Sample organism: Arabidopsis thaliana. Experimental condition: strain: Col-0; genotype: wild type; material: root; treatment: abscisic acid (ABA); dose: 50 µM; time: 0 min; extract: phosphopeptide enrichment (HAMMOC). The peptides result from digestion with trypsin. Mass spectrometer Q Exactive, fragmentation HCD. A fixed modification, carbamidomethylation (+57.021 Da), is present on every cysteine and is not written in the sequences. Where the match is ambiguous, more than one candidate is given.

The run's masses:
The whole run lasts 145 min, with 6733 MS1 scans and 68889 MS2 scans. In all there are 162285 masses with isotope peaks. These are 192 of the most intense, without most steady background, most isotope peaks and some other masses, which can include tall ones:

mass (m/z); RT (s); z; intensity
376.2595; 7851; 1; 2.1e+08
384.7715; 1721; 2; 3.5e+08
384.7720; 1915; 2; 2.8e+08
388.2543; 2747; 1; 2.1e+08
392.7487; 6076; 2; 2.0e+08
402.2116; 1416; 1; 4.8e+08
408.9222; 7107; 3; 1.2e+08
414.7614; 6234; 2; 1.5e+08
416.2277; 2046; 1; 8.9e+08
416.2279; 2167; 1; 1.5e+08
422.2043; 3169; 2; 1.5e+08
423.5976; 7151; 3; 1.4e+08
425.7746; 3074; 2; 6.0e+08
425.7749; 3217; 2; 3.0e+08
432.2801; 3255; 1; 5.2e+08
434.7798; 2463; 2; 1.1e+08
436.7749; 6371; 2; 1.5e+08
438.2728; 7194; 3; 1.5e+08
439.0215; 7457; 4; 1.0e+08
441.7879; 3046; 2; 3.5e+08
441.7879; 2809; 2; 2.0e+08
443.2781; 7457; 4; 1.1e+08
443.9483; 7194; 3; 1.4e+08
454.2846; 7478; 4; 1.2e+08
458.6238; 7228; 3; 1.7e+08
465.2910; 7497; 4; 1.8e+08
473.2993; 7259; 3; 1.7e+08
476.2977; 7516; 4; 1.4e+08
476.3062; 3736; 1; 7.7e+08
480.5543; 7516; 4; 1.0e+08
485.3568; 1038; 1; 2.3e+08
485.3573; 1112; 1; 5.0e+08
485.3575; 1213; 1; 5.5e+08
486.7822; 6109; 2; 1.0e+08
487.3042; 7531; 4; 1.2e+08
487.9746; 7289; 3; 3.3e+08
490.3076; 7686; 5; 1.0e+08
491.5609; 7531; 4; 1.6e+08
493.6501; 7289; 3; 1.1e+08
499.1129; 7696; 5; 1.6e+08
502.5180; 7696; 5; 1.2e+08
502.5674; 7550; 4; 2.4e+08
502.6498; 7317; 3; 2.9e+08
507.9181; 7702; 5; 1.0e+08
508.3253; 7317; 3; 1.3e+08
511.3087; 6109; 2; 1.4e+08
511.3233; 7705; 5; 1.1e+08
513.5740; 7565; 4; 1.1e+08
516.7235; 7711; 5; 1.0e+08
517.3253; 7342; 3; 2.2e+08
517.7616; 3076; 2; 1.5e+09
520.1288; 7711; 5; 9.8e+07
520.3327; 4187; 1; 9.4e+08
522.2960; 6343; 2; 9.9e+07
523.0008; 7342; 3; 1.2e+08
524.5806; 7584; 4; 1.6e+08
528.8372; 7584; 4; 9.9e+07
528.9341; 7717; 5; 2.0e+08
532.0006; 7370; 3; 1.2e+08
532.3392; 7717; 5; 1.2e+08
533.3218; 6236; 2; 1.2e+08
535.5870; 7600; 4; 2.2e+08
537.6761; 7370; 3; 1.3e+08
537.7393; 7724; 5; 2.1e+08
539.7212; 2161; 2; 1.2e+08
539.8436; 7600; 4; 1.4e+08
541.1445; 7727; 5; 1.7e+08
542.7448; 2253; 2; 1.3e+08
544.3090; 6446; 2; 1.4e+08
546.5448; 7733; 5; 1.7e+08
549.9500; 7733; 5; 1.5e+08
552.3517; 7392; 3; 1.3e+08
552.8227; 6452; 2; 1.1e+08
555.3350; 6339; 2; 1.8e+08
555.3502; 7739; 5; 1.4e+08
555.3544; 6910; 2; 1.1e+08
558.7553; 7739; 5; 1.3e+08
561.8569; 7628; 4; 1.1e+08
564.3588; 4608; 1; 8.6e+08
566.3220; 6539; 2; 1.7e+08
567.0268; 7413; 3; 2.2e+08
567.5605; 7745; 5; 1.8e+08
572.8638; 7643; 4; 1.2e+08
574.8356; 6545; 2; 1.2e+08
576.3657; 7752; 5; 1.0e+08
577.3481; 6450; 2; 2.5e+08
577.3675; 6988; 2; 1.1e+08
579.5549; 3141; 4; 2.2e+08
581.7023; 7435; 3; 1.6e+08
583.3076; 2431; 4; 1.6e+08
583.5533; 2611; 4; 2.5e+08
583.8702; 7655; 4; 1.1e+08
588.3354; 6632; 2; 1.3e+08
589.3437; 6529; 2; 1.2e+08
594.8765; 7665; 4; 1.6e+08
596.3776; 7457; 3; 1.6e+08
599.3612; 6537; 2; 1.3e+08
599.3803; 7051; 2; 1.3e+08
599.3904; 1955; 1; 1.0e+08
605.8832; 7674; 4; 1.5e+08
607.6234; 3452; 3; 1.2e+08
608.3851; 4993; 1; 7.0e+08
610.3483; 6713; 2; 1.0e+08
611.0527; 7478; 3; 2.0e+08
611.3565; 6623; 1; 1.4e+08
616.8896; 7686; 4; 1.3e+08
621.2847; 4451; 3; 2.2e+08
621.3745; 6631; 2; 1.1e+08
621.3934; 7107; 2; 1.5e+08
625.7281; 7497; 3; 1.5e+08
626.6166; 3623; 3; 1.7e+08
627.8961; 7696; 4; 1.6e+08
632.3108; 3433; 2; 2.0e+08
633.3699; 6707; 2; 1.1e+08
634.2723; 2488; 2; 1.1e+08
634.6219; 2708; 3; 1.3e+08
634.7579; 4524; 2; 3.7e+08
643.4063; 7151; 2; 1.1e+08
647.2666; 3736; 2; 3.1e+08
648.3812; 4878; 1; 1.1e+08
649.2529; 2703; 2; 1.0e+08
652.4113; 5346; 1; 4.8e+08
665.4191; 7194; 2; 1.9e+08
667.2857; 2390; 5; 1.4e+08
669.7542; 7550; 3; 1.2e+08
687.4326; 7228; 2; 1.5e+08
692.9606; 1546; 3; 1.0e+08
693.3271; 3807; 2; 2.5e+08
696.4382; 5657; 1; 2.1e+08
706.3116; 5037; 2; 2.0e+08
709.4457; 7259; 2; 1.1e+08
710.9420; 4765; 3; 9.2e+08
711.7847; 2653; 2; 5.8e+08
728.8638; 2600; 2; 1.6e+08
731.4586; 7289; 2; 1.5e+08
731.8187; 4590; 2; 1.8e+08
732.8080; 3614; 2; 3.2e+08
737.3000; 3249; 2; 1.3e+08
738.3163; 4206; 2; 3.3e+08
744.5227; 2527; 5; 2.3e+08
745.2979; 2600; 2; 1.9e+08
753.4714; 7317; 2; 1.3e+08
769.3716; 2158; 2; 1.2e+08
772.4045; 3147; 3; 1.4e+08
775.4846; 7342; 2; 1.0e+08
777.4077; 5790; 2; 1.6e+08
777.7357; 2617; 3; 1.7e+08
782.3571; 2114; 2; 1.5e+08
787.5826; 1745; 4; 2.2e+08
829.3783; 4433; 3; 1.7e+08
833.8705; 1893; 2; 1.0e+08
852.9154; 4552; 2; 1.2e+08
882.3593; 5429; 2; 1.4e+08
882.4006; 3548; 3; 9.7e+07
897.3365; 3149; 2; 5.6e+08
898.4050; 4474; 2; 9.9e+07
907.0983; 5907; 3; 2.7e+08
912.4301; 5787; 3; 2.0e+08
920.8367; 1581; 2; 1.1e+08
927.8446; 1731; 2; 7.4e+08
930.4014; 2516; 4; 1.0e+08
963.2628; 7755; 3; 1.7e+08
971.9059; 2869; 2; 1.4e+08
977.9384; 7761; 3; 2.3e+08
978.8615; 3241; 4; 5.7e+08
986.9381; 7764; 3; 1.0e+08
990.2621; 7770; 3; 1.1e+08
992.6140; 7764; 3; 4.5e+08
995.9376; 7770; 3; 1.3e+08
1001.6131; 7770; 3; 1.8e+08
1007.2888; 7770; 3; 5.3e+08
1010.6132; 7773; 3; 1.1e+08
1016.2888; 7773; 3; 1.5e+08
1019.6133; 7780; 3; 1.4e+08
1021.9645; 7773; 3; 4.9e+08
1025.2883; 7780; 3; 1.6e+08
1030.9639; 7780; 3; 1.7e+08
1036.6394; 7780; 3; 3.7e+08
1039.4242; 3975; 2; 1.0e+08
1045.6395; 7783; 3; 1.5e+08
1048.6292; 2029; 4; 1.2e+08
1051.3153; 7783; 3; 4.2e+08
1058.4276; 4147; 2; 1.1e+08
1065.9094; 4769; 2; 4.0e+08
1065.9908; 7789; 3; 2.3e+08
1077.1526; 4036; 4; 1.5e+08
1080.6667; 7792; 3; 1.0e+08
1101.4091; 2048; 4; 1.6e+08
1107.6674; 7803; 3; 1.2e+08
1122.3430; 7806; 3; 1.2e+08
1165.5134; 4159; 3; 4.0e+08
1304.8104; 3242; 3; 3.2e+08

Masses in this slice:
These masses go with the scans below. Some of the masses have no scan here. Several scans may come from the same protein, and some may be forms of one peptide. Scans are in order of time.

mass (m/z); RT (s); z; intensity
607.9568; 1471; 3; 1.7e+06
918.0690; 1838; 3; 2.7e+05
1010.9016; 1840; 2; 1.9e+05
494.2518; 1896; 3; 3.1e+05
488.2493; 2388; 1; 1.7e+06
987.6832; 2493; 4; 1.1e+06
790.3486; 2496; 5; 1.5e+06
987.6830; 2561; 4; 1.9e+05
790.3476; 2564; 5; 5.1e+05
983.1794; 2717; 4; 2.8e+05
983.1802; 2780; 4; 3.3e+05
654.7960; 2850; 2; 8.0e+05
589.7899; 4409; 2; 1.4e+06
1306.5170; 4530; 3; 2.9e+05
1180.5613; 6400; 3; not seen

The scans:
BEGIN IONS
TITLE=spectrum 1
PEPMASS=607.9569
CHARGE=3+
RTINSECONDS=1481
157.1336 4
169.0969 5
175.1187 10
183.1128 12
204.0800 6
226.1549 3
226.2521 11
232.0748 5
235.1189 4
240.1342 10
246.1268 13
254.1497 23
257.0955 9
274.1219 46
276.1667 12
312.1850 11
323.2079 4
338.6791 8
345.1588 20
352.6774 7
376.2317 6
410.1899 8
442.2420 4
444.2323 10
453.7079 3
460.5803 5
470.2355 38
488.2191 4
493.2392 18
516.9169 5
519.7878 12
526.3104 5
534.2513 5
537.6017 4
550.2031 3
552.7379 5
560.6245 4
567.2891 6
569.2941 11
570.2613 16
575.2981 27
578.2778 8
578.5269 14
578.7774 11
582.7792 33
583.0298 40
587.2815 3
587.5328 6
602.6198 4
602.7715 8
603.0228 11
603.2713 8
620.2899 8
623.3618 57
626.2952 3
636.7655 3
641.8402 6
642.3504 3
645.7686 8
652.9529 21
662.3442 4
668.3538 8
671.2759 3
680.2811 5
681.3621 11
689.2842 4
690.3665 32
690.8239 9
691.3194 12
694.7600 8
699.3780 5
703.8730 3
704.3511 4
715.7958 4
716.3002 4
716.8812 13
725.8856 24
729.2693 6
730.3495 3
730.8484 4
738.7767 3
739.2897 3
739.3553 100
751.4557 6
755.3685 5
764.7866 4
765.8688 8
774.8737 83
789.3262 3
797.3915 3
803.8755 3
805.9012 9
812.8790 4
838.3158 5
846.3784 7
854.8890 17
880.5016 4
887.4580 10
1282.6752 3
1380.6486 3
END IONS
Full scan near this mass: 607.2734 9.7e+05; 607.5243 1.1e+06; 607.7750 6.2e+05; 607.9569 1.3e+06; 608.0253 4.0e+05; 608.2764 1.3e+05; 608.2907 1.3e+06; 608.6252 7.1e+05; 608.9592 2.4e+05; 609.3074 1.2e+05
Interpreted peaks: y12^2 739.3553; y13^2 774.8737; b2 274.1219; y12-H3PO4^2 690.3665; parent-H3PO4^3 575.2981; y13-H3PO4^2 725.8856; b3 345.1588; y12^3 493.2392; y14^2 854.8890; y14^3 570.2613; a2 246.1268; y2 276.1667; y11^2 isotope 691.3194; y1 175.1187; y7 887.4580; y7^2 444.2323; y11^2 690.8239; y14-H3PO4^2 805.9012; y13-H2O^2 765.8688; y14-NH3^2 846.3784; CA-CO internal 204.0800; y11-H3PO4^2 641.8402; CA internal 232.0748; y4 534.2513; y13^3 516.9169; AP internal 169.0969; y12-NH3^2 730.8484; PPK internal 323.2079; y5 662.3442; y11 1380.6486; PK internal 226.1549; y12-H2O^2 730.3495; y11-H3PO4 1282.6752
Ranking:
1) ICAPPKTS[+79.9663]PQKEETR, moderate, 75%
2) ICAPPKT[+79.9663]SPQKEETR, very weak, 25%
Same sequence; the site is what is uncertain.
Source protein: Replication factor C subunit 1 (RFC1, Q9C587)

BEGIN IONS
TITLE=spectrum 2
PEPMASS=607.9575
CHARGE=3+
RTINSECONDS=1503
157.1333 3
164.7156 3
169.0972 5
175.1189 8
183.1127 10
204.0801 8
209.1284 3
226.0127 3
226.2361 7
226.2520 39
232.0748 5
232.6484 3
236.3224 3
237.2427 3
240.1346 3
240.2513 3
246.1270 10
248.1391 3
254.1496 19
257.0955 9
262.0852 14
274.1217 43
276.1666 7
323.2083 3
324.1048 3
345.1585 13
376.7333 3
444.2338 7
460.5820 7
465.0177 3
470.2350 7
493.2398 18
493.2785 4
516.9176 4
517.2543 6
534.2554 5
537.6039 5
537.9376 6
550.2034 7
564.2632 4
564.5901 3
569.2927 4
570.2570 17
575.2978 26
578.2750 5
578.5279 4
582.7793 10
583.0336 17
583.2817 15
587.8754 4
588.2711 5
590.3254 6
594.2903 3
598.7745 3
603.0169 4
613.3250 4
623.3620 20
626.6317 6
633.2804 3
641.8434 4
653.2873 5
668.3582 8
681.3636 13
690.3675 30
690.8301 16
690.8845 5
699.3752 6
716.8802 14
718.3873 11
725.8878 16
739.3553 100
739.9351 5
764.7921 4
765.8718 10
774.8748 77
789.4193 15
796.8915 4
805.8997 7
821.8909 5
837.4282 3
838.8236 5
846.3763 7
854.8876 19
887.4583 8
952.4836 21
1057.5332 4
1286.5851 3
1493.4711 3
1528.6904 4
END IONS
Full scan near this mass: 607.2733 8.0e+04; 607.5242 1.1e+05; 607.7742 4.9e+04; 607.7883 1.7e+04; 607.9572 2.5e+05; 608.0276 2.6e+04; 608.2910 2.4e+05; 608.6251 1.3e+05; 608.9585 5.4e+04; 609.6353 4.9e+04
Interpreted peaks: y12^2 739.3553; y13^2 774.8748; b2 274.1217; y12-H3PO4^2 690.3675; parent-H3PO4^3 575.2978; y14^2 854.8876; y12^3 493.2398; y11^2 690.8301; y13-H3PO4^2 725.8878; b3 345.1585; y13-H2O^2 765.8718; a2 246.1270; y7 887.4583; CA-CO internal 204.0801; y1 175.1189; y14-H3PO4^2 805.8997; y2 276.1666; y7^2 444.2338; y14-NH3^2 846.3763; y13^3 isotope 517.2543; AP internal 169.0972; CA internal 232.0748; y4 534.2554; y11-H3PO4^2 641.8434; y13^3 516.9176; y9-H3PO4 1057.5332; b13-H2O 1528.6904; PPK internal 323.2083; b8-H3PO4 837.4282
Ranking:
1) ICAPPKTS[+79.9663]PQKEETR, moderate, 75%
2) ICAPPKT[+79.9663]SPQKEETR, very weak, 25%
Same sequence; the site is what is uncertain.
Source protein: Replication factor C subunit 1 (RFC1, Q9C587)

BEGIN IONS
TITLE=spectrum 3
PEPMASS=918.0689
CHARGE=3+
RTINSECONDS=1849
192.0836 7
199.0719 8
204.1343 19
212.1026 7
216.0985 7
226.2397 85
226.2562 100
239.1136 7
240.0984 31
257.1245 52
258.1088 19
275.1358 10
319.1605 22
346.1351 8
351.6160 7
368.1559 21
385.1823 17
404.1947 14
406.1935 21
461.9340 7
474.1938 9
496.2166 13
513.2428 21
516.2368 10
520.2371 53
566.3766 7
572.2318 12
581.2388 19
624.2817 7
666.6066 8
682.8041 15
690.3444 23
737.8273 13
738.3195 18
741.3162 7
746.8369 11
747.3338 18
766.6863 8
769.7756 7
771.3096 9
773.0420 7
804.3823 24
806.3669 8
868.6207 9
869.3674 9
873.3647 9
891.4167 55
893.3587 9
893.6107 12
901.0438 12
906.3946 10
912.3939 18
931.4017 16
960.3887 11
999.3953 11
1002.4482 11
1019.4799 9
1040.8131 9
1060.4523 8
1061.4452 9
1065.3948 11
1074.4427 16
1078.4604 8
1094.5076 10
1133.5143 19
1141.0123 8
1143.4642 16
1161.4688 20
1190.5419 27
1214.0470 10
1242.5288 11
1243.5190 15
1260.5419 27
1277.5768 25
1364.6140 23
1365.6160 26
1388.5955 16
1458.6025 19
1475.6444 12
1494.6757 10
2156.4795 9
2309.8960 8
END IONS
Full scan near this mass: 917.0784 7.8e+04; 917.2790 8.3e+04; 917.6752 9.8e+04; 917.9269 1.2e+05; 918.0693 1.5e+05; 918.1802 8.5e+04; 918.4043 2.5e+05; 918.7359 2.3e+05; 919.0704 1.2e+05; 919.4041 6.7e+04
Interpreted peaks: y9 891.4167; y5 520.2371; b12 1260.5419; y12 1190.5419; y14 isotope 1365.6160; y13 1277.5768; y8 804.3823; y14 1364.6140; y7 690.3444; y3 319.1605; y4 406.1935; b11 1161.4688; y2 204.1343; y11 1133.5143; b14-NH3 1458.6025; parent-NH3^3 912.3939; y15^2 isotope 747.3338; y15-NH3^2 738.3195; b10 1074.4427; b11-H2O 1143.4642; b13 1388.5955; y19-H2O^2 931.4017; y14^2 682.8041; b12-NH3 1243.5190; y15-H2O^2 737.8273; b14 1475.6444; b12-H2O 1242.5288; y15^2 746.8369; y10-NH3 1002.4482; b9 960.3887; b5 516.2368; y10 1019.4799; b8 873.3647; SSGN internal 346.1351; QS internal 216.0985; b7-H2O 741.3162
Ranking:
1) IGESENENSNSVQSSGNQSNGINSN[+0.9840]GK, very strong, 99%
Source protein: C2 domain-containing protein (Q9FJ58)

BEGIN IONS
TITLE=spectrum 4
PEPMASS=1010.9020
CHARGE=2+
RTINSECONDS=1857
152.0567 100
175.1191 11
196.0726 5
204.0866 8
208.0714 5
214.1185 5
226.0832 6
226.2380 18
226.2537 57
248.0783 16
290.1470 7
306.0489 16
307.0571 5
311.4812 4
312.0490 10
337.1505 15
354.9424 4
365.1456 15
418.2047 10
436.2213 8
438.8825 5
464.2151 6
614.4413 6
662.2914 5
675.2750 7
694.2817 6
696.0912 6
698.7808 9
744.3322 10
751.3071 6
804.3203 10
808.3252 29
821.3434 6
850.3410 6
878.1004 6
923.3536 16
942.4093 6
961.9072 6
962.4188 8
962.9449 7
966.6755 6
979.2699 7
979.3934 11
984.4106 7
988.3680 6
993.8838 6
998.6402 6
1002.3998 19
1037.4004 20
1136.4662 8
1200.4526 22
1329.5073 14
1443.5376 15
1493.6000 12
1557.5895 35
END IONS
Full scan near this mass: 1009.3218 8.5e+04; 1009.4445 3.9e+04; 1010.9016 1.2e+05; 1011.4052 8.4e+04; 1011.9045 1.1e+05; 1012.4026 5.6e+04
Interpreted peaks: y13 1557.5895; y7 808.3252; y10 1200.4526; y9 1037.4004; parent-NH3^2 1002.3998; y8 923.3536; b4 365.1456; y12 1443.5376; a4 337.1505; y11 1329.5073; y13-CH4SO 1493.6000; y1 175.1191; y7-CH4SO 744.3322; y3 418.2047; b8-NH3 804.3203; a5 436.2213; y10-CH4SO 1136.4662; y2 290.1470; b7-NH3 675.2750; b9 984.4106; y6 751.3071; y5 694.2817; b5 464.2151; b8 821.3434
Ranking:
1) GSGYVNNEYNDGGM[+15.9949]EQDR, very strong, 99%
Source protein: T20H2.2 protein (T20H2.2, Q9LNU5)

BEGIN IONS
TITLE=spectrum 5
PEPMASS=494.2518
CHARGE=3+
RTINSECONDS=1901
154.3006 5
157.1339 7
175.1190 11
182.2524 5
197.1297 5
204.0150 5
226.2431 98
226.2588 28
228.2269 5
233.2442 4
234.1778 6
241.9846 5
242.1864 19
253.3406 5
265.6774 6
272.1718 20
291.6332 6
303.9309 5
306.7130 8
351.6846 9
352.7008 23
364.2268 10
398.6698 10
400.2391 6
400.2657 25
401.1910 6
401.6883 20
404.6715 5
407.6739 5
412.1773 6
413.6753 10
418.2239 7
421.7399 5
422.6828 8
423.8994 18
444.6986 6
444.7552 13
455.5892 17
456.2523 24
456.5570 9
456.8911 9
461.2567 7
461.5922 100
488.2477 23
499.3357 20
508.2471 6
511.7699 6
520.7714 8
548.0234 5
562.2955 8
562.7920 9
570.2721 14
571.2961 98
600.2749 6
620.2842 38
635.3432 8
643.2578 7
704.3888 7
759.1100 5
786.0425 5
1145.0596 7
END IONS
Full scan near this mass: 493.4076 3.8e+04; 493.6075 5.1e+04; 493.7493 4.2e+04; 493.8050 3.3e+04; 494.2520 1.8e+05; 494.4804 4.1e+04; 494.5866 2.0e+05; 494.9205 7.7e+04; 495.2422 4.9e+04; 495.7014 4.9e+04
Interpreted peaks: parent-H3PO4^3 461.5922; y10-H3PO4^2 571.2961; y10^2 620.2842; y3 400.2657; y8-H3PO4^2 456.2523; parent-H2O^3 488.2477; y2 272.1718; y4 499.3357; b2 242.1864; y1 175.1190; y6^2 364.2268; y11^3 isotope 456.8911; y11^3 456.5570; y5^2 306.7130; y9-H3PO4^2 520.7714; y11-H3PO4^2 635.3432; y7^2 421.7399
Ranking:
1) LKTES[+79.9663]DDLVKPR, very strong, 99%
Source protein: Replication factor C subunit 1 (RFC1, Q9C587)

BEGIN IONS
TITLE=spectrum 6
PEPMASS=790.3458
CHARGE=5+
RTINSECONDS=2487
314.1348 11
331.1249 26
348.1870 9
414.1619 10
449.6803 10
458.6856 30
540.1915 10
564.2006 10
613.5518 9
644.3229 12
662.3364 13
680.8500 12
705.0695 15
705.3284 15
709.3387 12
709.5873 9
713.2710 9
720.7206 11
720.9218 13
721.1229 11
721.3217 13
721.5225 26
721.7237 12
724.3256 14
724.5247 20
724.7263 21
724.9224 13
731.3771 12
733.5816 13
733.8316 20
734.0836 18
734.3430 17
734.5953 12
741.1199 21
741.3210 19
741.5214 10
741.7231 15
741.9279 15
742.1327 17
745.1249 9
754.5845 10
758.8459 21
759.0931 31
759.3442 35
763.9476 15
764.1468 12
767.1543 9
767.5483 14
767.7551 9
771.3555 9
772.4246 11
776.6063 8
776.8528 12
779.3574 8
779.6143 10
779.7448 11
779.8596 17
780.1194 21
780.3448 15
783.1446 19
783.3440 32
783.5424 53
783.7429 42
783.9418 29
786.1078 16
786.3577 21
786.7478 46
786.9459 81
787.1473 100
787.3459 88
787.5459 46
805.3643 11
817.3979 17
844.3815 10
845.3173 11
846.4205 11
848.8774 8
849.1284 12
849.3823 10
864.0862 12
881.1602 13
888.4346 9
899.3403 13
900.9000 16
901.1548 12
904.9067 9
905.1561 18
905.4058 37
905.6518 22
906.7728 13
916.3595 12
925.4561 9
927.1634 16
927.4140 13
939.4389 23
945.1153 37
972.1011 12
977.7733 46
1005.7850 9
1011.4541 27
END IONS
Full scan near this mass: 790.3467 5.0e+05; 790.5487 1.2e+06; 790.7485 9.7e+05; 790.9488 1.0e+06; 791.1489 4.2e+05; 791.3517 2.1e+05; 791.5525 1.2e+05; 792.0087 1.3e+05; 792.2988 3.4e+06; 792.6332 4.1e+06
Interpreted peaks: parent-NH3^5 isotope 787.1473; parent-NH3^5 2nd isotope 787.3459; parent-NH3^5 786.9459; y28^3 977.7733; parent-H2O^5 786.7478; parent-NH3^5 3rd isotope 787.5459; y29^3 1011.4541; b3 331.1249; y27^3 939.4389; y35^5 2nd isotope 724.7263; y35^5 isotope 724.5247; y23^3 817.3979; y35^5 724.3256; y35^5 3rd isotope 724.9224; b9-NH3 899.3403; y12^2 680.8500; y13^2 731.3771; b9 916.3595; y15^2 846.4205; b8 845.3173; b5-NH3 540.1915; y17^2 925.4561; y3 348.1870; b7-H2O 713.2710
Ranking:
1) QDSPESSNATN[+0.9840]GAAS[+79.9663]PHASAHSATETPNHEHLSVVNSK, weak, 60%
2) other, weak, 40%
Source protein: C2 domain-containing protein (Q9FJ58), if the peptide is right

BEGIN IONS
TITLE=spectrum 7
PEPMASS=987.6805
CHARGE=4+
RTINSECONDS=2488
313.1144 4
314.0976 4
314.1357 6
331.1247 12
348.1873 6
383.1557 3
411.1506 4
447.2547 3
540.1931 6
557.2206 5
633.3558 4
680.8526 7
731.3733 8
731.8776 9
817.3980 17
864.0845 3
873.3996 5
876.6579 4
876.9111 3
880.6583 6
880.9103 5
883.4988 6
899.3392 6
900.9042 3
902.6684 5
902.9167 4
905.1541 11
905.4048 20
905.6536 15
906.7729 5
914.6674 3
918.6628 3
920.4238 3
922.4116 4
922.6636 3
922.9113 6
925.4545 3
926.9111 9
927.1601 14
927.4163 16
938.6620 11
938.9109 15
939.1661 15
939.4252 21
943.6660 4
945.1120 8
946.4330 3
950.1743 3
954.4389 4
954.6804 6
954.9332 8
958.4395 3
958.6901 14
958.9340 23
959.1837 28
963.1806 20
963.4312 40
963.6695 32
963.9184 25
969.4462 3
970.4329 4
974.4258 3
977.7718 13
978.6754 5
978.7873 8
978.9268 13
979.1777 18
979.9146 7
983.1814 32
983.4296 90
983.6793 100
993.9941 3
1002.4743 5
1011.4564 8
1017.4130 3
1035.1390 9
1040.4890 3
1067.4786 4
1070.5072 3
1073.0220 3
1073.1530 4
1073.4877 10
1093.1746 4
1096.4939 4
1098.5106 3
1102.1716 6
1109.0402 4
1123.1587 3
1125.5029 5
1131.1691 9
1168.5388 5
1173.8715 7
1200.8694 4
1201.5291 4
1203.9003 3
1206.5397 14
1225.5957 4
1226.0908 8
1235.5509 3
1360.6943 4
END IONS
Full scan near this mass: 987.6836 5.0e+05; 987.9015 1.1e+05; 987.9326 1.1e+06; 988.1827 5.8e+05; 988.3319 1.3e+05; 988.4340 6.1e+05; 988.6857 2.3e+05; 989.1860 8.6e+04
Interpreted peaks: parent-NH3^4 isotope 983.6793; parent-NH3^4 983.4296; parent-H3PO4^4 isotope 963.4312; parent-H2O^4 983.1814; y27^3 939.4252; y35^4 isotope 905.4048; parent-H3PO4^4 963.1806; y23^3 817.3980; y36^4 2nd isotope 927.4163; y35^4 2nd isotope 905.6536; y36^4 isotope 927.1601; y35^3 1206.5397; y28^3 977.7718; b3 331.1247; y35^4 905.1541; y31^3 isotope 1073.4877; y13^2 isotope 731.8776; y30^3 1035.1390; y36^4 926.9111; y33^3 1131.1691; y13^2 731.3733; y23^2 isotope 1226.0908; y29^3 1011.4564; y12^2 680.8526; b5-NH3 540.1931; y8 883.4988; SPE internal 314.1357; y3 348.1873; y32^3 1102.1716; b9-NH3 899.3392; b5 557.2206; y12 1360.6943; b3-H2O 313.1144; y6 633.3558; y31^3 1073.1530; y23^2 1225.5957; b3-NH3 314.0976; b4-NH3 411.1506; y17^2 925.4545; y4 447.2547; y26^3 920.4238; b10 1017.4130; y36^3 1235.5509; y20^2 1073.0220; y18^2 993.9941
Ranking:
1) QDSPESSNATN[+0.9840]GAAS[+79.9663]PHASAHSATETPNHEHLSVVNSK, moderate, 80%
2) QDSPESSNATNGAAS[+79.9663]PHASAHSATETPNHEHLSVVNSK via the M+1 peak, very weak, 5%
3) other, very weak, 15%
Deamidation and a 13C precursor both add about 1 Da.
Source protein: C2 domain-containing protein (Q9FJ58)

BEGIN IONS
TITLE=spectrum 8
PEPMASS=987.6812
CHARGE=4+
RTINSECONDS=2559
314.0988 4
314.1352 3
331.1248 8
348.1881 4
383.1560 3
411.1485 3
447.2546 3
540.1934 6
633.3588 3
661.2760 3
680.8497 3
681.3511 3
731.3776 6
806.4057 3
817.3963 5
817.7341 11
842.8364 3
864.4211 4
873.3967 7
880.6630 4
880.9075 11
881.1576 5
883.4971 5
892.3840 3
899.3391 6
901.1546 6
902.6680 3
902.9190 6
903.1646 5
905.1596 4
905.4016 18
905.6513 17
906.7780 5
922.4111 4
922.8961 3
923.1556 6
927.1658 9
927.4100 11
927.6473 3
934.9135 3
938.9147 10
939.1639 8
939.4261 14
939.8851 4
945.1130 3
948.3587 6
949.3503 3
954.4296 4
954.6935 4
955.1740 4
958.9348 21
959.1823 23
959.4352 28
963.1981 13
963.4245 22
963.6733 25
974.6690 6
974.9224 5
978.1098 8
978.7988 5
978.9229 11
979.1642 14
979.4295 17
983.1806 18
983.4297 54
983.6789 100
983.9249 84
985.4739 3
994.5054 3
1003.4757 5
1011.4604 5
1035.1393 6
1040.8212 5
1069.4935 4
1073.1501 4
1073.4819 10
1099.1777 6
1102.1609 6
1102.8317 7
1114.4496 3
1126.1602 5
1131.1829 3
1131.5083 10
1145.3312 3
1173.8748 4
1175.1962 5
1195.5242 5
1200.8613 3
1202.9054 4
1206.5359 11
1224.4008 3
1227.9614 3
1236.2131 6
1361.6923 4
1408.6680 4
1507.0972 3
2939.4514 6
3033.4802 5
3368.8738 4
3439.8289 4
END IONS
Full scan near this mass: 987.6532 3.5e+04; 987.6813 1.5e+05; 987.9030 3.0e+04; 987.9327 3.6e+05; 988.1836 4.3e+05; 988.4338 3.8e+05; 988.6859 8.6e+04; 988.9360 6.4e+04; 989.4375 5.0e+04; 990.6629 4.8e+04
Interpreted peaks: parent-NH3^4 isotope 983.6789; parent-NH3^4 2nd isotope 983.9249; parent-NH3^4 983.4297; parent-H2O^4 983.1806; y27^3 939.4261; parent-H3PO4^4 963.1981; y35^3 1206.5359; y33^3 isotope 1131.5083; y31^3 isotope 1073.4819; b3 331.1248; b5-NH3 540.1934; y30^3 1035.1393; y32^3 1102.1609; b9-NH3 899.3391; y13^2 731.3776; y29^3 1011.4604; y8 883.4971; y31^3 1073.1501; y19^2 1069.4935; b3-NH3 314.0988; y35^4 905.1596; y27^2 1408.6680; y3 348.1881; y12^2 isotope 681.3511; y6 633.3588; b35^3 1200.8613; SPE internal 314.1352; b11-H2O 1114.4496; y4 447.2546; y33^3 1131.1829; b4-NH3 411.1485; y12^2 680.8497
Ranking:
1) QDSPESSNATN[+0.9840]GAASPHASAHS[+79.9663]ATETPNHEHLSVVNSK, weak, 50%
2) QDSPESSNATNGAASPHASAHS[+79.9663]ATETPN[+0.9840]HEHLSVVNSK, very weak, 15%
3) QDSPESSN[+0.9840]ATNGAASPHASAHS[+79.9663]ATETPNHEHLSVVNSK, very weak, 5%
4) QDSPESSNATNGAAS[+79.9663]PHASAHSATETPNHEHLSVVNSK via the M+1 peak, very weak, 5%
5) other, very weak, 25%
Source protein: C2 domain-containing protein (Q9FJ58), if the peptide is right

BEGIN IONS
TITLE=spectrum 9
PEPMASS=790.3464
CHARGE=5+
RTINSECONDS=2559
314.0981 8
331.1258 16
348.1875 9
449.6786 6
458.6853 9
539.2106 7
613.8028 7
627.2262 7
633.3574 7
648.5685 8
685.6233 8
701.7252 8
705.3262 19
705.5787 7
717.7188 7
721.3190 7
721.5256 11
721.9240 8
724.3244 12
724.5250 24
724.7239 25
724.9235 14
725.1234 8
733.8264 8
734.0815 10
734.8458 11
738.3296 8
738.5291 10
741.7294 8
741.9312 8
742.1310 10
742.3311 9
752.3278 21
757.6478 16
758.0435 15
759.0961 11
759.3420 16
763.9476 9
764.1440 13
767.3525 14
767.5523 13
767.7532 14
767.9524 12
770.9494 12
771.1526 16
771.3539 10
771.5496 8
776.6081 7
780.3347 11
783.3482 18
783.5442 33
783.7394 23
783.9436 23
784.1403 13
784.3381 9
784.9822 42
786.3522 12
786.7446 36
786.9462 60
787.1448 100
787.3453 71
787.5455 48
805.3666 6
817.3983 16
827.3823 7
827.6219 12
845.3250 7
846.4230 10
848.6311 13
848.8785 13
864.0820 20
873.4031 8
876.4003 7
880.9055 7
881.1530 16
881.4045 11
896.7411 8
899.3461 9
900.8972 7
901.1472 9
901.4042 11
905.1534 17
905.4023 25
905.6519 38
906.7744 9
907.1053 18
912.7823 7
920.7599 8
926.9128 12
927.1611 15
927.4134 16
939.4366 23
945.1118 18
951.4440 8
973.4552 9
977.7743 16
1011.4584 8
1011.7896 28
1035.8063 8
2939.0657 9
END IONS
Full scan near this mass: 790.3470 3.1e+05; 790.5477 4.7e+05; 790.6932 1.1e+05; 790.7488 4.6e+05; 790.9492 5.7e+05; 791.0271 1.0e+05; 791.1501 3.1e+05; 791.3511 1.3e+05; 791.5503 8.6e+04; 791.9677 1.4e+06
Interpreted peaks: parent-NH3^5 isotope 787.1448; parent-NH3^5 2nd isotope 787.3453; parent-NH3^5 786.9462; parent-NH3^5 3rd isotope 787.5455; parent-H2O^5 786.7446; y29^3 isotope 1011.7896; y35^5 2nd isotope 724.7239; y35^5 isotope 724.5250; y27^3 939.4366; b3 331.1258; y28^3 977.7743; y35^5 3rd isotope 724.9235; y35^5 724.3244; y15^2 846.4230; y36^5 2nd isotope 742.1310; b9-NH3 899.3461; y3 348.1875; y20^3 742.3311; y36^5 isotope 741.9312; y29^3 1011.4584; y25^3 896.7411; y36^5 741.7294; b3-NH3 314.0981; b5-H2O 539.2106; b6-NH3 627.2262; y6 633.3574; b8 845.3250
Ranking:
1) QDSPESSNATN[+0.9840]GAASPHASAHS[+79.9663]ATETPNHEHLSVVNSK, weak, 45%
2) QDSPESSNATNGAAS[+79.9663]PHASAHSATETPNHEHLSVVNSK via the M+1 peak, very weak, 25%
3) other, very weak, 30%
Source protein: C2 domain-containing protein (Q9FJ58), if the peptide is right

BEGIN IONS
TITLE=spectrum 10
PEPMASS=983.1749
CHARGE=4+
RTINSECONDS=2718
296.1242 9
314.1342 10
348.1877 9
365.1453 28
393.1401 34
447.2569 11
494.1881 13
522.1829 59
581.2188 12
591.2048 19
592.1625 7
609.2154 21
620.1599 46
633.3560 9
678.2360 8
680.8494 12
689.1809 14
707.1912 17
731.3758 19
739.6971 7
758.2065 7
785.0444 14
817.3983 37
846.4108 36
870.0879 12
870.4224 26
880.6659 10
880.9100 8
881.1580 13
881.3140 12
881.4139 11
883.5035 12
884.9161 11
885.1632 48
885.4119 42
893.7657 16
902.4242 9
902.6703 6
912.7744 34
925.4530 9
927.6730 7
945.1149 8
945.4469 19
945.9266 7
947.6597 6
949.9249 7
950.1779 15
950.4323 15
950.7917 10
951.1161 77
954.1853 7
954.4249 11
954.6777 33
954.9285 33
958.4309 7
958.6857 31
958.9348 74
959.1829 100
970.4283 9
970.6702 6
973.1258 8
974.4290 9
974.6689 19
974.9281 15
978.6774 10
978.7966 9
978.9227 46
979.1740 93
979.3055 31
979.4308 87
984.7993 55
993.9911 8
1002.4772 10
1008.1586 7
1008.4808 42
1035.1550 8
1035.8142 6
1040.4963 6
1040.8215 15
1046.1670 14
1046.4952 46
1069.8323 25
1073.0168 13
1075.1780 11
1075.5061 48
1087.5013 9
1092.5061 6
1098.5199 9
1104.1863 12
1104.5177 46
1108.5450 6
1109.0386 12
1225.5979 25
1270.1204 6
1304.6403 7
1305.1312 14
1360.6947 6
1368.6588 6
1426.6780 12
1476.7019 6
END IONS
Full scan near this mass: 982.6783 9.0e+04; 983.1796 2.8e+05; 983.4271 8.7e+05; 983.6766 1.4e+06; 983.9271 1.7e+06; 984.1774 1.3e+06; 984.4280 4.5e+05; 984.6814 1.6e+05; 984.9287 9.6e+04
Interpreted peaks: parent-H3PO4^4 2nd isotope 959.1829; parent-NH3^4 isotope 979.1740; parent-NH3^4 2nd isotope 979.4308; parent-H3PO4^4 isotope 958.9348; b5-H3PO4 522.1829; y31^3 isotope 1046.4952; parent-NH3^4 978.9227; b5 620.1599; y23^3 817.3983; y15^2 846.4108; y27^3 912.7744; b4-H3PO4 393.1401; parent-H3PO4^4 958.6857; b9 979.3055; y25^3 isotope 870.4224; y23^2 1225.5979; b6-H3PO4 609.2154; y13^2 731.3758; b6 707.1912; y26^3 893.7657; y22^3 785.0444; b6-H2O 689.1809; y25^2 isotope 1305.1312; y31^3 1046.1670; y20^2 1073.0168; y25^3 870.0879; y8 883.5035; y12^2 680.8494; y21^2 isotope 1109.0386; y33^3 1104.1863; y32^3 1075.1780; y35^4 884.9161; y4 447.2569; y28^3 950.7917; parent-H2O^4 978.6774; PES internal 314.1342; y17^2 925.4530; y3 348.1877; y6 633.3560; PES-H2O internal 296.1242; y18^2 993.9911; a5 592.1625; y30^3 1008.1586; y25^2 1304.6403; y21^2 1108.5450; y12 1360.6947; y27^2 1368.6588
Ranking:
1) [-17.0265]-QDS[+79.9663]PESSNATNGAASPHASAHSATETPNHEHLSVVNSK, strong, 90%
Source protein: C2 domain-containing protein (Q9FJ58)

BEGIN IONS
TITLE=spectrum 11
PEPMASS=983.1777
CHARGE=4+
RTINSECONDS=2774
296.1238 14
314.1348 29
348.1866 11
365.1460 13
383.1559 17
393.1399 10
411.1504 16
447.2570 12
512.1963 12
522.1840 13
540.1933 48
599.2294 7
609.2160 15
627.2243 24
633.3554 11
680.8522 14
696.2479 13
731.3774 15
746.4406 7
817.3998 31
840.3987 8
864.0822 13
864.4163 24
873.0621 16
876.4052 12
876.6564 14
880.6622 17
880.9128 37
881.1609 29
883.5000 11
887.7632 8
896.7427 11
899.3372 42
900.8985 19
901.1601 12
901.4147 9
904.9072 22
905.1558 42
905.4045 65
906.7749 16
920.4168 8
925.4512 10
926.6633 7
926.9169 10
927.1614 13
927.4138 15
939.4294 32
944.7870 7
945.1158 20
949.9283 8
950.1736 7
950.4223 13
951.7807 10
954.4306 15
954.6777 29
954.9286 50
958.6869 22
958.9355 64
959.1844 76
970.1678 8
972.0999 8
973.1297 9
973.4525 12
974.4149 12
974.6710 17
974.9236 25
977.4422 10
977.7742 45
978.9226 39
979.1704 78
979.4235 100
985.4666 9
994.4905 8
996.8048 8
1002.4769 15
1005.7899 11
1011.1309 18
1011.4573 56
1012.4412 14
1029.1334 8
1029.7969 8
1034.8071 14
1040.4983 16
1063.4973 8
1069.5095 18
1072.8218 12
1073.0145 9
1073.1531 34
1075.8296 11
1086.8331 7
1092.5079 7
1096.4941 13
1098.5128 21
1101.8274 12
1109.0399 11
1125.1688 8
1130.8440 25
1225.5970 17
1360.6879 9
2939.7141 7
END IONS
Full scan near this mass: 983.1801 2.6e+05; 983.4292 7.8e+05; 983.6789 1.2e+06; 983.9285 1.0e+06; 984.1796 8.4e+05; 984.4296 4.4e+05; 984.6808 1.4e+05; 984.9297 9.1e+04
The same precursor as scan 10. A modification may sit on another residue here, which would move the fragments between the two sites. Shared peaks include scan 10's y8, y12, y12^2, y13^2, y17^2, y20^2, y23^2 and y23^3.
Interpreted peaks: parent-NH3^4 2nd isotope 979.4235; parent-NH3^4 isotope 979.1704; parent-H3PO4^4 2nd isotope 959.1844; y35^4 2nd isotope 905.4045; parent-H3PO4^4 isotope 958.9355; y29^3 isotope 1011.4573; b5 540.1933; y35^4 isotope 905.1558; b9 899.3372; parent-NH3^4 978.9226; y31^3 isotope 1073.1531; y27^3 939.4294; y23^3 817.3998; SPE internal 314.1348; y33^3 1130.8440; b6 627.2243; y35^4 904.9072; parent-H3PO4^4 958.6869; y29^3 1011.1309; y23^2 1225.5970; a4 383.1559; b4 411.1504; y24^3 873.0621; y13^2 731.3774; y36^4 3rd isotope 927.4138; b6-H2O 609.2160; y30^3 1034.8071; y12^2 680.8522; SPE-H2O internal 296.1238; b5-H2O 522.1840; y36^4 2nd isotope 927.1614; b7-H2O 696.2479; y4 447.2570; y31^3 1072.8218; a5 512.1963; y32^3 1101.8274; y3 348.1866; y8 883.5000; y6 633.3554; y25^3 896.7427; b4-H2O 393.1399; y17^2 925.4512; y28^3 977.4422; y36^4 isotope 926.9169; y20^2 1073.0145; y12 1360.6879; y18-NH3^2 985.4666; y26^3 920.4168; y7 746.4406; a6 599.2294; y36^4 926.6633
Ranking:
1) [-17.0265]-QDSPESSNATNGAAS[+79.9663]PHASAHSATETPNHEHLSVVNSK, moderate, 75%
2) [-17.0265]-QDSPESSNAT[+79.9663]NGAASPHASAHSATETPNHEHLSVVNSK, very weak, 20%
Same sequence; the site is what is uncertain.
Source protein: C2 domain-containing protein (Q9FJ58)

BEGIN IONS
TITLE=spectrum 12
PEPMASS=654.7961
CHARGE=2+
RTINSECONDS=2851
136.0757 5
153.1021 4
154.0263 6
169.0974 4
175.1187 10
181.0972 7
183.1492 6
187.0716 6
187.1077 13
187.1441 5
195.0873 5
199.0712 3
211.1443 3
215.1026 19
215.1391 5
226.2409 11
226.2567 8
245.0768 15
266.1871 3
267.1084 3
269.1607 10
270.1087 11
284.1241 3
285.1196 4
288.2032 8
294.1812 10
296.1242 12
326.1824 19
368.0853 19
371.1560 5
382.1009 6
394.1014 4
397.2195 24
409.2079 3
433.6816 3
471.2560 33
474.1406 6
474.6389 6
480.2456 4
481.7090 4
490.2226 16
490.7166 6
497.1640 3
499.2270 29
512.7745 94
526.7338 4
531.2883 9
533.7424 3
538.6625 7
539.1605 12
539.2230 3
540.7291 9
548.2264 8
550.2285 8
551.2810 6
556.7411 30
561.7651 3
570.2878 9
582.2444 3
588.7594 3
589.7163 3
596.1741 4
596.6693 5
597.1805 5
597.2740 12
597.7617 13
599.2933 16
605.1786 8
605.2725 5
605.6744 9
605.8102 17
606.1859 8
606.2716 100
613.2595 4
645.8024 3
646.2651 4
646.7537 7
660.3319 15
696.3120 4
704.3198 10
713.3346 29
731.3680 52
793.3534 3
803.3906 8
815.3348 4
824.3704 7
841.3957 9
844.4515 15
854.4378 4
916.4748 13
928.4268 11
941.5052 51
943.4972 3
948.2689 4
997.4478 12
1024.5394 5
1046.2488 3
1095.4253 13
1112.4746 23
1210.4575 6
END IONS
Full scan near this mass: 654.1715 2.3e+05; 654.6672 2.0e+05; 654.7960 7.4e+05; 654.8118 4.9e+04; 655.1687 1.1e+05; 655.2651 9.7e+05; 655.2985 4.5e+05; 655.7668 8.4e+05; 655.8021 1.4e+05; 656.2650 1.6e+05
Interpreted peaks: y9-H3PO4^2 512.7745; y6 731.3680; y8 941.5052; y8^2 471.2560; b3 368.0853; parent-H3PO4^2 605.8102; y5 660.3319; y7 844.4515; b3-H3PO4 270.1087; y1 175.1187; y10-H3PO4^2 570.2878; y4 531.2883; y2 288.2032; b2 187.0716; b6-H3PO4 551.2810; y9-H3PO4 1024.5394; b5-H3PO4 480.2456; DT[+79.9663]P internal 394.1014; y9^2 561.7651
Ranking:
1) ADT[+79.9663]PIAENEIR, very strong, 99%
Source protein: T20H2.2 protein (T20H2.2, Q9LNU5)

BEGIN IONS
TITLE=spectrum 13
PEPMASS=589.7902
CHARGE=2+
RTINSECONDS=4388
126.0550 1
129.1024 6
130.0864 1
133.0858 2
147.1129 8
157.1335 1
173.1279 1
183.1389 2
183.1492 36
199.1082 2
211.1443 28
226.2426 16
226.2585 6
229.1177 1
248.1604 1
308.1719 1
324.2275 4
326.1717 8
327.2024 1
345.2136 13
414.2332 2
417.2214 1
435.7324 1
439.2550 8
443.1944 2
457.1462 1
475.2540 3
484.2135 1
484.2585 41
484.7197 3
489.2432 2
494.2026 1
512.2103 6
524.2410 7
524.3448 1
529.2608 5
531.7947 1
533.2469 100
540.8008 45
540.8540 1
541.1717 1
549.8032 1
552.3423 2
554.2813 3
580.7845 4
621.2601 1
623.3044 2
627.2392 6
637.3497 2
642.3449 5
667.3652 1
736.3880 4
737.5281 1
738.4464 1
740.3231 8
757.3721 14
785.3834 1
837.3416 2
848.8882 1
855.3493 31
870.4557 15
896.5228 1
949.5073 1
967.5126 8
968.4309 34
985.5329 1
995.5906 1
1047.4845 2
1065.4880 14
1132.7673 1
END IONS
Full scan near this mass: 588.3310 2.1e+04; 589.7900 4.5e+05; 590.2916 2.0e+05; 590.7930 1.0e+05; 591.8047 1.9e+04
Interpreted peaks: y9^2 533.2469; parent-H3PO4^2 540.8008; y9-H3PO4^2 484.2585; a2 183.1492; y8 968.4309; y7 855.3493; b2 211.1443; y8-H3PO4 870.4557; y9 1065.4880; y7-H3PO4 757.3721; y3 345.2136; y6 740.3231; y1 147.1129; PLD internal 326.1717; b4 439.2550; y9-H3PO4 967.5126; y9-H2O^2 524.2410; y4 512.2103; y1-H2O 129.1024; y5 627.2392; y5-H3PO4 529.2608; y6-H3PO4 642.3449; parent-H2O^2 580.7845; b7-H3PO4 736.3880; b3 324.2275; PLDID internal 554.2813; y8^2 484.7197; y4-H3PO4 414.2332; b5 552.3423; PT internal 199.1082; y7-H2O 837.3416; y9-H2O 1047.4845; y8-H3PO4^2 435.7324; b6 667.3652; a5 524.3448; LD internal 229.1177; y3-H2O 327.2024; y2 248.1604; y4-H2O 494.2026; y1-NH3 130.0864
Ranking:
1) LPLDIDS[+79.9663]PTK, very strong, 99%
Source protein: C2 domain-containing protein (Q9FJ58)

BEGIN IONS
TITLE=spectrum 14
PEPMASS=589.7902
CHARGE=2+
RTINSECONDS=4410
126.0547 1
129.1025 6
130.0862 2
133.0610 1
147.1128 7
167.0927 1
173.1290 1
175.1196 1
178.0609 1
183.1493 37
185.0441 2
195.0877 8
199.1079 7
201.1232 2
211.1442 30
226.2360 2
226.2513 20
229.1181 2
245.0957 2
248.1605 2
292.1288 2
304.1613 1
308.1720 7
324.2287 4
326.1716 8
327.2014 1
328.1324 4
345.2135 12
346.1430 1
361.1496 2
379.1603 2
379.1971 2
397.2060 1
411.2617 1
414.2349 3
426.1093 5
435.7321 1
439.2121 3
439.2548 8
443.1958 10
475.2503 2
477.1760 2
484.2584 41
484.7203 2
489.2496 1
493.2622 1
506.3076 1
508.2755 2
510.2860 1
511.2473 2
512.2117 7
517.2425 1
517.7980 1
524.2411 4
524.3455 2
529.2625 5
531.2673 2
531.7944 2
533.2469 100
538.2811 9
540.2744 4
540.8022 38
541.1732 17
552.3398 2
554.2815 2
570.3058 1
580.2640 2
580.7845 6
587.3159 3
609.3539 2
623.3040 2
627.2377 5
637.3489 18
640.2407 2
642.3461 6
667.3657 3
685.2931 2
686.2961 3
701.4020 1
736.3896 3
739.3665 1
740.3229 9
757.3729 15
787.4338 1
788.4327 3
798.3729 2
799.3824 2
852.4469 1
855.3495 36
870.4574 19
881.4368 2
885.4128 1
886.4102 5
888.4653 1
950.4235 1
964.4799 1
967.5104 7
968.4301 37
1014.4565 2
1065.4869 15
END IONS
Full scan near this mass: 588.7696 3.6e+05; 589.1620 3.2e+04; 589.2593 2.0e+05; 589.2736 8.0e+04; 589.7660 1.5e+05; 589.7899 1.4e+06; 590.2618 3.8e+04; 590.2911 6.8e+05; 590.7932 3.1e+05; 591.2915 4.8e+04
Same precursor as scan 13 and at about the same time. Recurring here: scan 13's y4, y5, y6, y7, y8, y8^2, y9 and y9^2.
Interpreted peaks: y9^2 533.2469; y9-H3PO4^2 484.2584; parent-H3PO4^2 540.8022; a2 183.1493; y8 968.4301; y7 855.3495; b2 211.1442; y8-H3PO4 870.4574; y7-H3PO4 757.3729; y9 1065.4869; y3 345.2135; y6 740.3229; PLD internal 326.1716; b4 439.2548; y1 147.1128; PT internal 199.1079; y9-H3PO4 967.5104; y4 512.2117; y1-H2O 129.1025; parent-H2O^2 580.7845; y6-H3PO4 642.3461; y5 627.2377; y5-H3PO4 529.2625; b3 324.2287; y9-H2O^2 524.2411; b6 667.3657; b7-H3PO4 736.3896; y4-H3PO4 414.2349; LD-CO internal 201.1232; y1-NH3 130.0862; LD internal 229.1181; y2 248.1605; PLDID internal 554.2815; b5 552.3398; b9-H2O 1014.4565; y8^2 484.7203; a5 524.3455; y8-H3PO4^2 435.7321; a4 411.2617; y8-H2O 950.4235; y3-H2O 327.2014
Ranking:
1) LPLDIDS[+79.9663]PTK, very strong, 99%
Source protein: C2 domain-containing protein (Q9FJ58)

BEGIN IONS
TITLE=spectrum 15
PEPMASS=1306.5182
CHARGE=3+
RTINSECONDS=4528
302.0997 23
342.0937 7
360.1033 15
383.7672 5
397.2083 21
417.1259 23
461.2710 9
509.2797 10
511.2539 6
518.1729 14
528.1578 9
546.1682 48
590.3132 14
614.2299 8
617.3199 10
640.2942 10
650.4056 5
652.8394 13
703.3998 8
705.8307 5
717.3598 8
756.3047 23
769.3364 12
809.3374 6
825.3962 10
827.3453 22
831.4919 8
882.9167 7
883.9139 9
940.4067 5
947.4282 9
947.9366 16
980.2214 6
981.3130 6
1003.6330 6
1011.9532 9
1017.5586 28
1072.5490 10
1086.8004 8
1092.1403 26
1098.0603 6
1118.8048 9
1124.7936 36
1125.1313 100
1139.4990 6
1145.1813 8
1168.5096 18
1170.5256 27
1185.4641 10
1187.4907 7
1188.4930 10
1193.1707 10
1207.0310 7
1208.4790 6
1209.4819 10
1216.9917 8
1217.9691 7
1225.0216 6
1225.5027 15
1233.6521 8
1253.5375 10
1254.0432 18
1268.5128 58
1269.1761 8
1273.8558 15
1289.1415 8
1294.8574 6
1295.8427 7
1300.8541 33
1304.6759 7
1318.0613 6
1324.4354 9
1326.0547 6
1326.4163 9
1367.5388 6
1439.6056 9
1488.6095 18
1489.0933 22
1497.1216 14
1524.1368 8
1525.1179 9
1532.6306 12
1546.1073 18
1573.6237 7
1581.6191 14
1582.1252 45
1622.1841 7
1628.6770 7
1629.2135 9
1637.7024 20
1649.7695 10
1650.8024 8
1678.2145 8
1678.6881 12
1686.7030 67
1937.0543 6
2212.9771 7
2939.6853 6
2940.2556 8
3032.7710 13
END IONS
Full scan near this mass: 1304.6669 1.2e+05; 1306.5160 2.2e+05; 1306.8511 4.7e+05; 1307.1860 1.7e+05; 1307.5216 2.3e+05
Interpreted peaks: y31^2 1686.7030; b5 546.1682; y29^2 isotope 1582.1252; parent-NH3^3 1300.8541; y9 1017.5586; b7 756.3047; EDG internal 302.0997; b4 417.1259; b8 827.3453; GEPL internal 397.2083; y31-H3PO4^2 1637.7024; y27^2 1488.6095; y28^2 1546.1073; y24-H3PO4^2 isotope 1254.0432; y17^2 isotope 947.9366; parent-H3PO4^3 1273.8558; b3 360.1033; a5 518.1729; y5 590.3132; y28-H3PO4^2 1497.1216; y29^2 1581.6191; y12^2 652.8394; y29-H3PO4^2 1532.6306; y15 1649.7695; b11 1185.4641; y9^2 509.2797; y24-H3PO4^2 1253.5375; y11^2 617.3199; PLADNE internal 640.2942; y15^2 825.3962; y21^2 1188.4930; y17^2 947.4282; b5-H2O 528.1578; y27-H3PO4^2 1439.6056; y4 461.2710; y18^2 1011.9532; y7 831.4919; y11 1233.6521; y6 703.3998; y22^2 1216.9917; y13^2 717.3598; y12 1304.6759; b3-H2O 342.0937; y16^2 882.9167; y25-H3PO4^2 1318.0613; y23-H3PO4^2 1225.0216; PLADN internal 511.2539; y22-NH3^2 1208.4790; y21-H3PO4^2 1139.4990; b8-H2O 809.3374
Ranking:
1) DEDGEPLADNEEGNGS[+79.9663]DAEEDSEEATDGEKLESNLK, very strong, 99%
Source protein: Replication factor C subunit 1 (RFC1, Q9C587)

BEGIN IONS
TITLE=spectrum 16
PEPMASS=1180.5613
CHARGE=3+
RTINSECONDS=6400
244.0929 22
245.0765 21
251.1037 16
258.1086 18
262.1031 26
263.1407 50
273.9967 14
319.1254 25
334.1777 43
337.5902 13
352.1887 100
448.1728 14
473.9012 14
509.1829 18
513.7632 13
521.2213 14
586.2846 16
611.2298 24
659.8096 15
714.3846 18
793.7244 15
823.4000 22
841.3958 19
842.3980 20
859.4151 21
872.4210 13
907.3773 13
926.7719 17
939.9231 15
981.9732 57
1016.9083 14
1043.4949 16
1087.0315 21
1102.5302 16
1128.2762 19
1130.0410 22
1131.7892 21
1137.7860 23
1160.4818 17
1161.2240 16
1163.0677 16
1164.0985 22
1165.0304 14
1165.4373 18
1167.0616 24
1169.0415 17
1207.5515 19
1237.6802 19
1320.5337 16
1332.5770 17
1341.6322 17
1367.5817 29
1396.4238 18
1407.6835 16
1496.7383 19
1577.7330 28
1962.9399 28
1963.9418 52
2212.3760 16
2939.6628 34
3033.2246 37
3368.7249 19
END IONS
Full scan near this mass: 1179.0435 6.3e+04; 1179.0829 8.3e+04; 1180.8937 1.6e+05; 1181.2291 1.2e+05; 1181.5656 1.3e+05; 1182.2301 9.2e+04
Interpreted peaks: y17^2 981.9732; y17 isotope 1963.9418; b12 1367.5817; b14 1577.7330; y17 1962.9399; y2 262.1031; y3 319.1254; y20^2 1167.0616; y5 611.2298; y2-H2O 244.0929; b8 859.4151; y2-NH3 245.0765; y19^2 1087.0315; b8-NH3 842.3980; b8-H2O 841.3958; b11 1207.5515; GYQC internal 509.1829; b2 258.1086; PIEM[+15.9949]VK internal 714.3846; b5 586.2846; y4 448.1728; EIDY internal 521.2213
Ranking:
1) EQLNTSSVGYQCPIPIEM[+15.9949]VKPLAEIDYEGQD, strong, 90%
Source protein: T20H2.2 protein (T20H2.2, Q9LNU5)

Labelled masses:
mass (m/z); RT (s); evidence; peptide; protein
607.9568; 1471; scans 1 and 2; ICAPPKTS[+79.9663]PQKEETR (site uncertain); RFC1
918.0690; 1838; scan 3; IGESENENSNSVQSSGNQSNGINSN[+0.9840]GK; C2 domain-containing protein (Q9FJ58)
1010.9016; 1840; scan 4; GSGYVNNEYNDGGM[+15.9949]EQDR; T20H2.2
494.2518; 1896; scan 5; LKTES[+79.9663]DDLVKPR; RFC1
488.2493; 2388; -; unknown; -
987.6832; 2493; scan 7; QDSPESSNATN[+0.9840]GAAS[+79.9663]PHASAHSATETPNHEHLSVVNSK (uncertain); C2 domain-containing protein (Q9FJ58)
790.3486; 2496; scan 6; QDSPESSNATN[+0.9840]GAAS[+79.9663]PHASAHSATETPNHEHLSVVNSK (uncertain); C2 domain-containing protein (Q9FJ58), if the peptide is right
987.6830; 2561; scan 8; QDSPESSNATN[+0.9840]GAASPHASAHS[+79.9663]ATETPNHEHLSVVNSK (uncertain); C2 domain-containing protein (Q9FJ58), if the peptide is right
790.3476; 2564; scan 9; QDSPESSNATN[+0.9840]GAASPHASAHS[+79.9663]ATETPNHEHLSVVNSK (only a guess); C2 domain-containing protein (Q9FJ58), if the peptide is right
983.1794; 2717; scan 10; [-17.0265]-QDS[+79.9663]PESSNATNGAASPHASAHSATETPNHEHLSVVNSK; C2 domain-containing protein (Q9FJ58)
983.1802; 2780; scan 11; [-17.0265]-QDSPESSNATNGAAS[+79.9663]PHASAHSATETPNHEHLSVVNSK (site uncertain); C2 domain-containing protein (Q9FJ58)
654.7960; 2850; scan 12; ADT[+79.9663]PIAENEIR; T20H2.2
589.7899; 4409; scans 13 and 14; LPLDIDS[+79.9663]PTK; C2 domain-containing protein (Q9FJ58)
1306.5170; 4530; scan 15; DEDGEPLADNEEGNGS[+79.9663]DAEEDSEEATDGEKLESNLK; RFC1
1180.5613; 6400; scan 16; EQLNTSSVGYQCPIPIEM[+15.9949]VKPLAEIDYEGQD; T20H2.2

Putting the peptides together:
- Scans 1, 2, 5 and 15: 3 peptides of Replication factor C subunit 1 (RFC1, Q9C587). These scans cover residues 82-93, 300-314 and 867-902 of its 956 residues.
- Scans 3, 7, 10, 11, 13 and 14: 3 peptides of C2 domain-containing protein (Q9FJ58). These scans cover residues 47-73, 304-341 and 400-409 of its 439 residues. Scans 6, 8 and 9 may belong here too.
- Scans 4, 12 and 16: 3 peptides of T20H2.2 protein (T20H2.2, Q9LNU5). These scans cover residues 235-245, 338-368 and 431-448 of its 538 residues.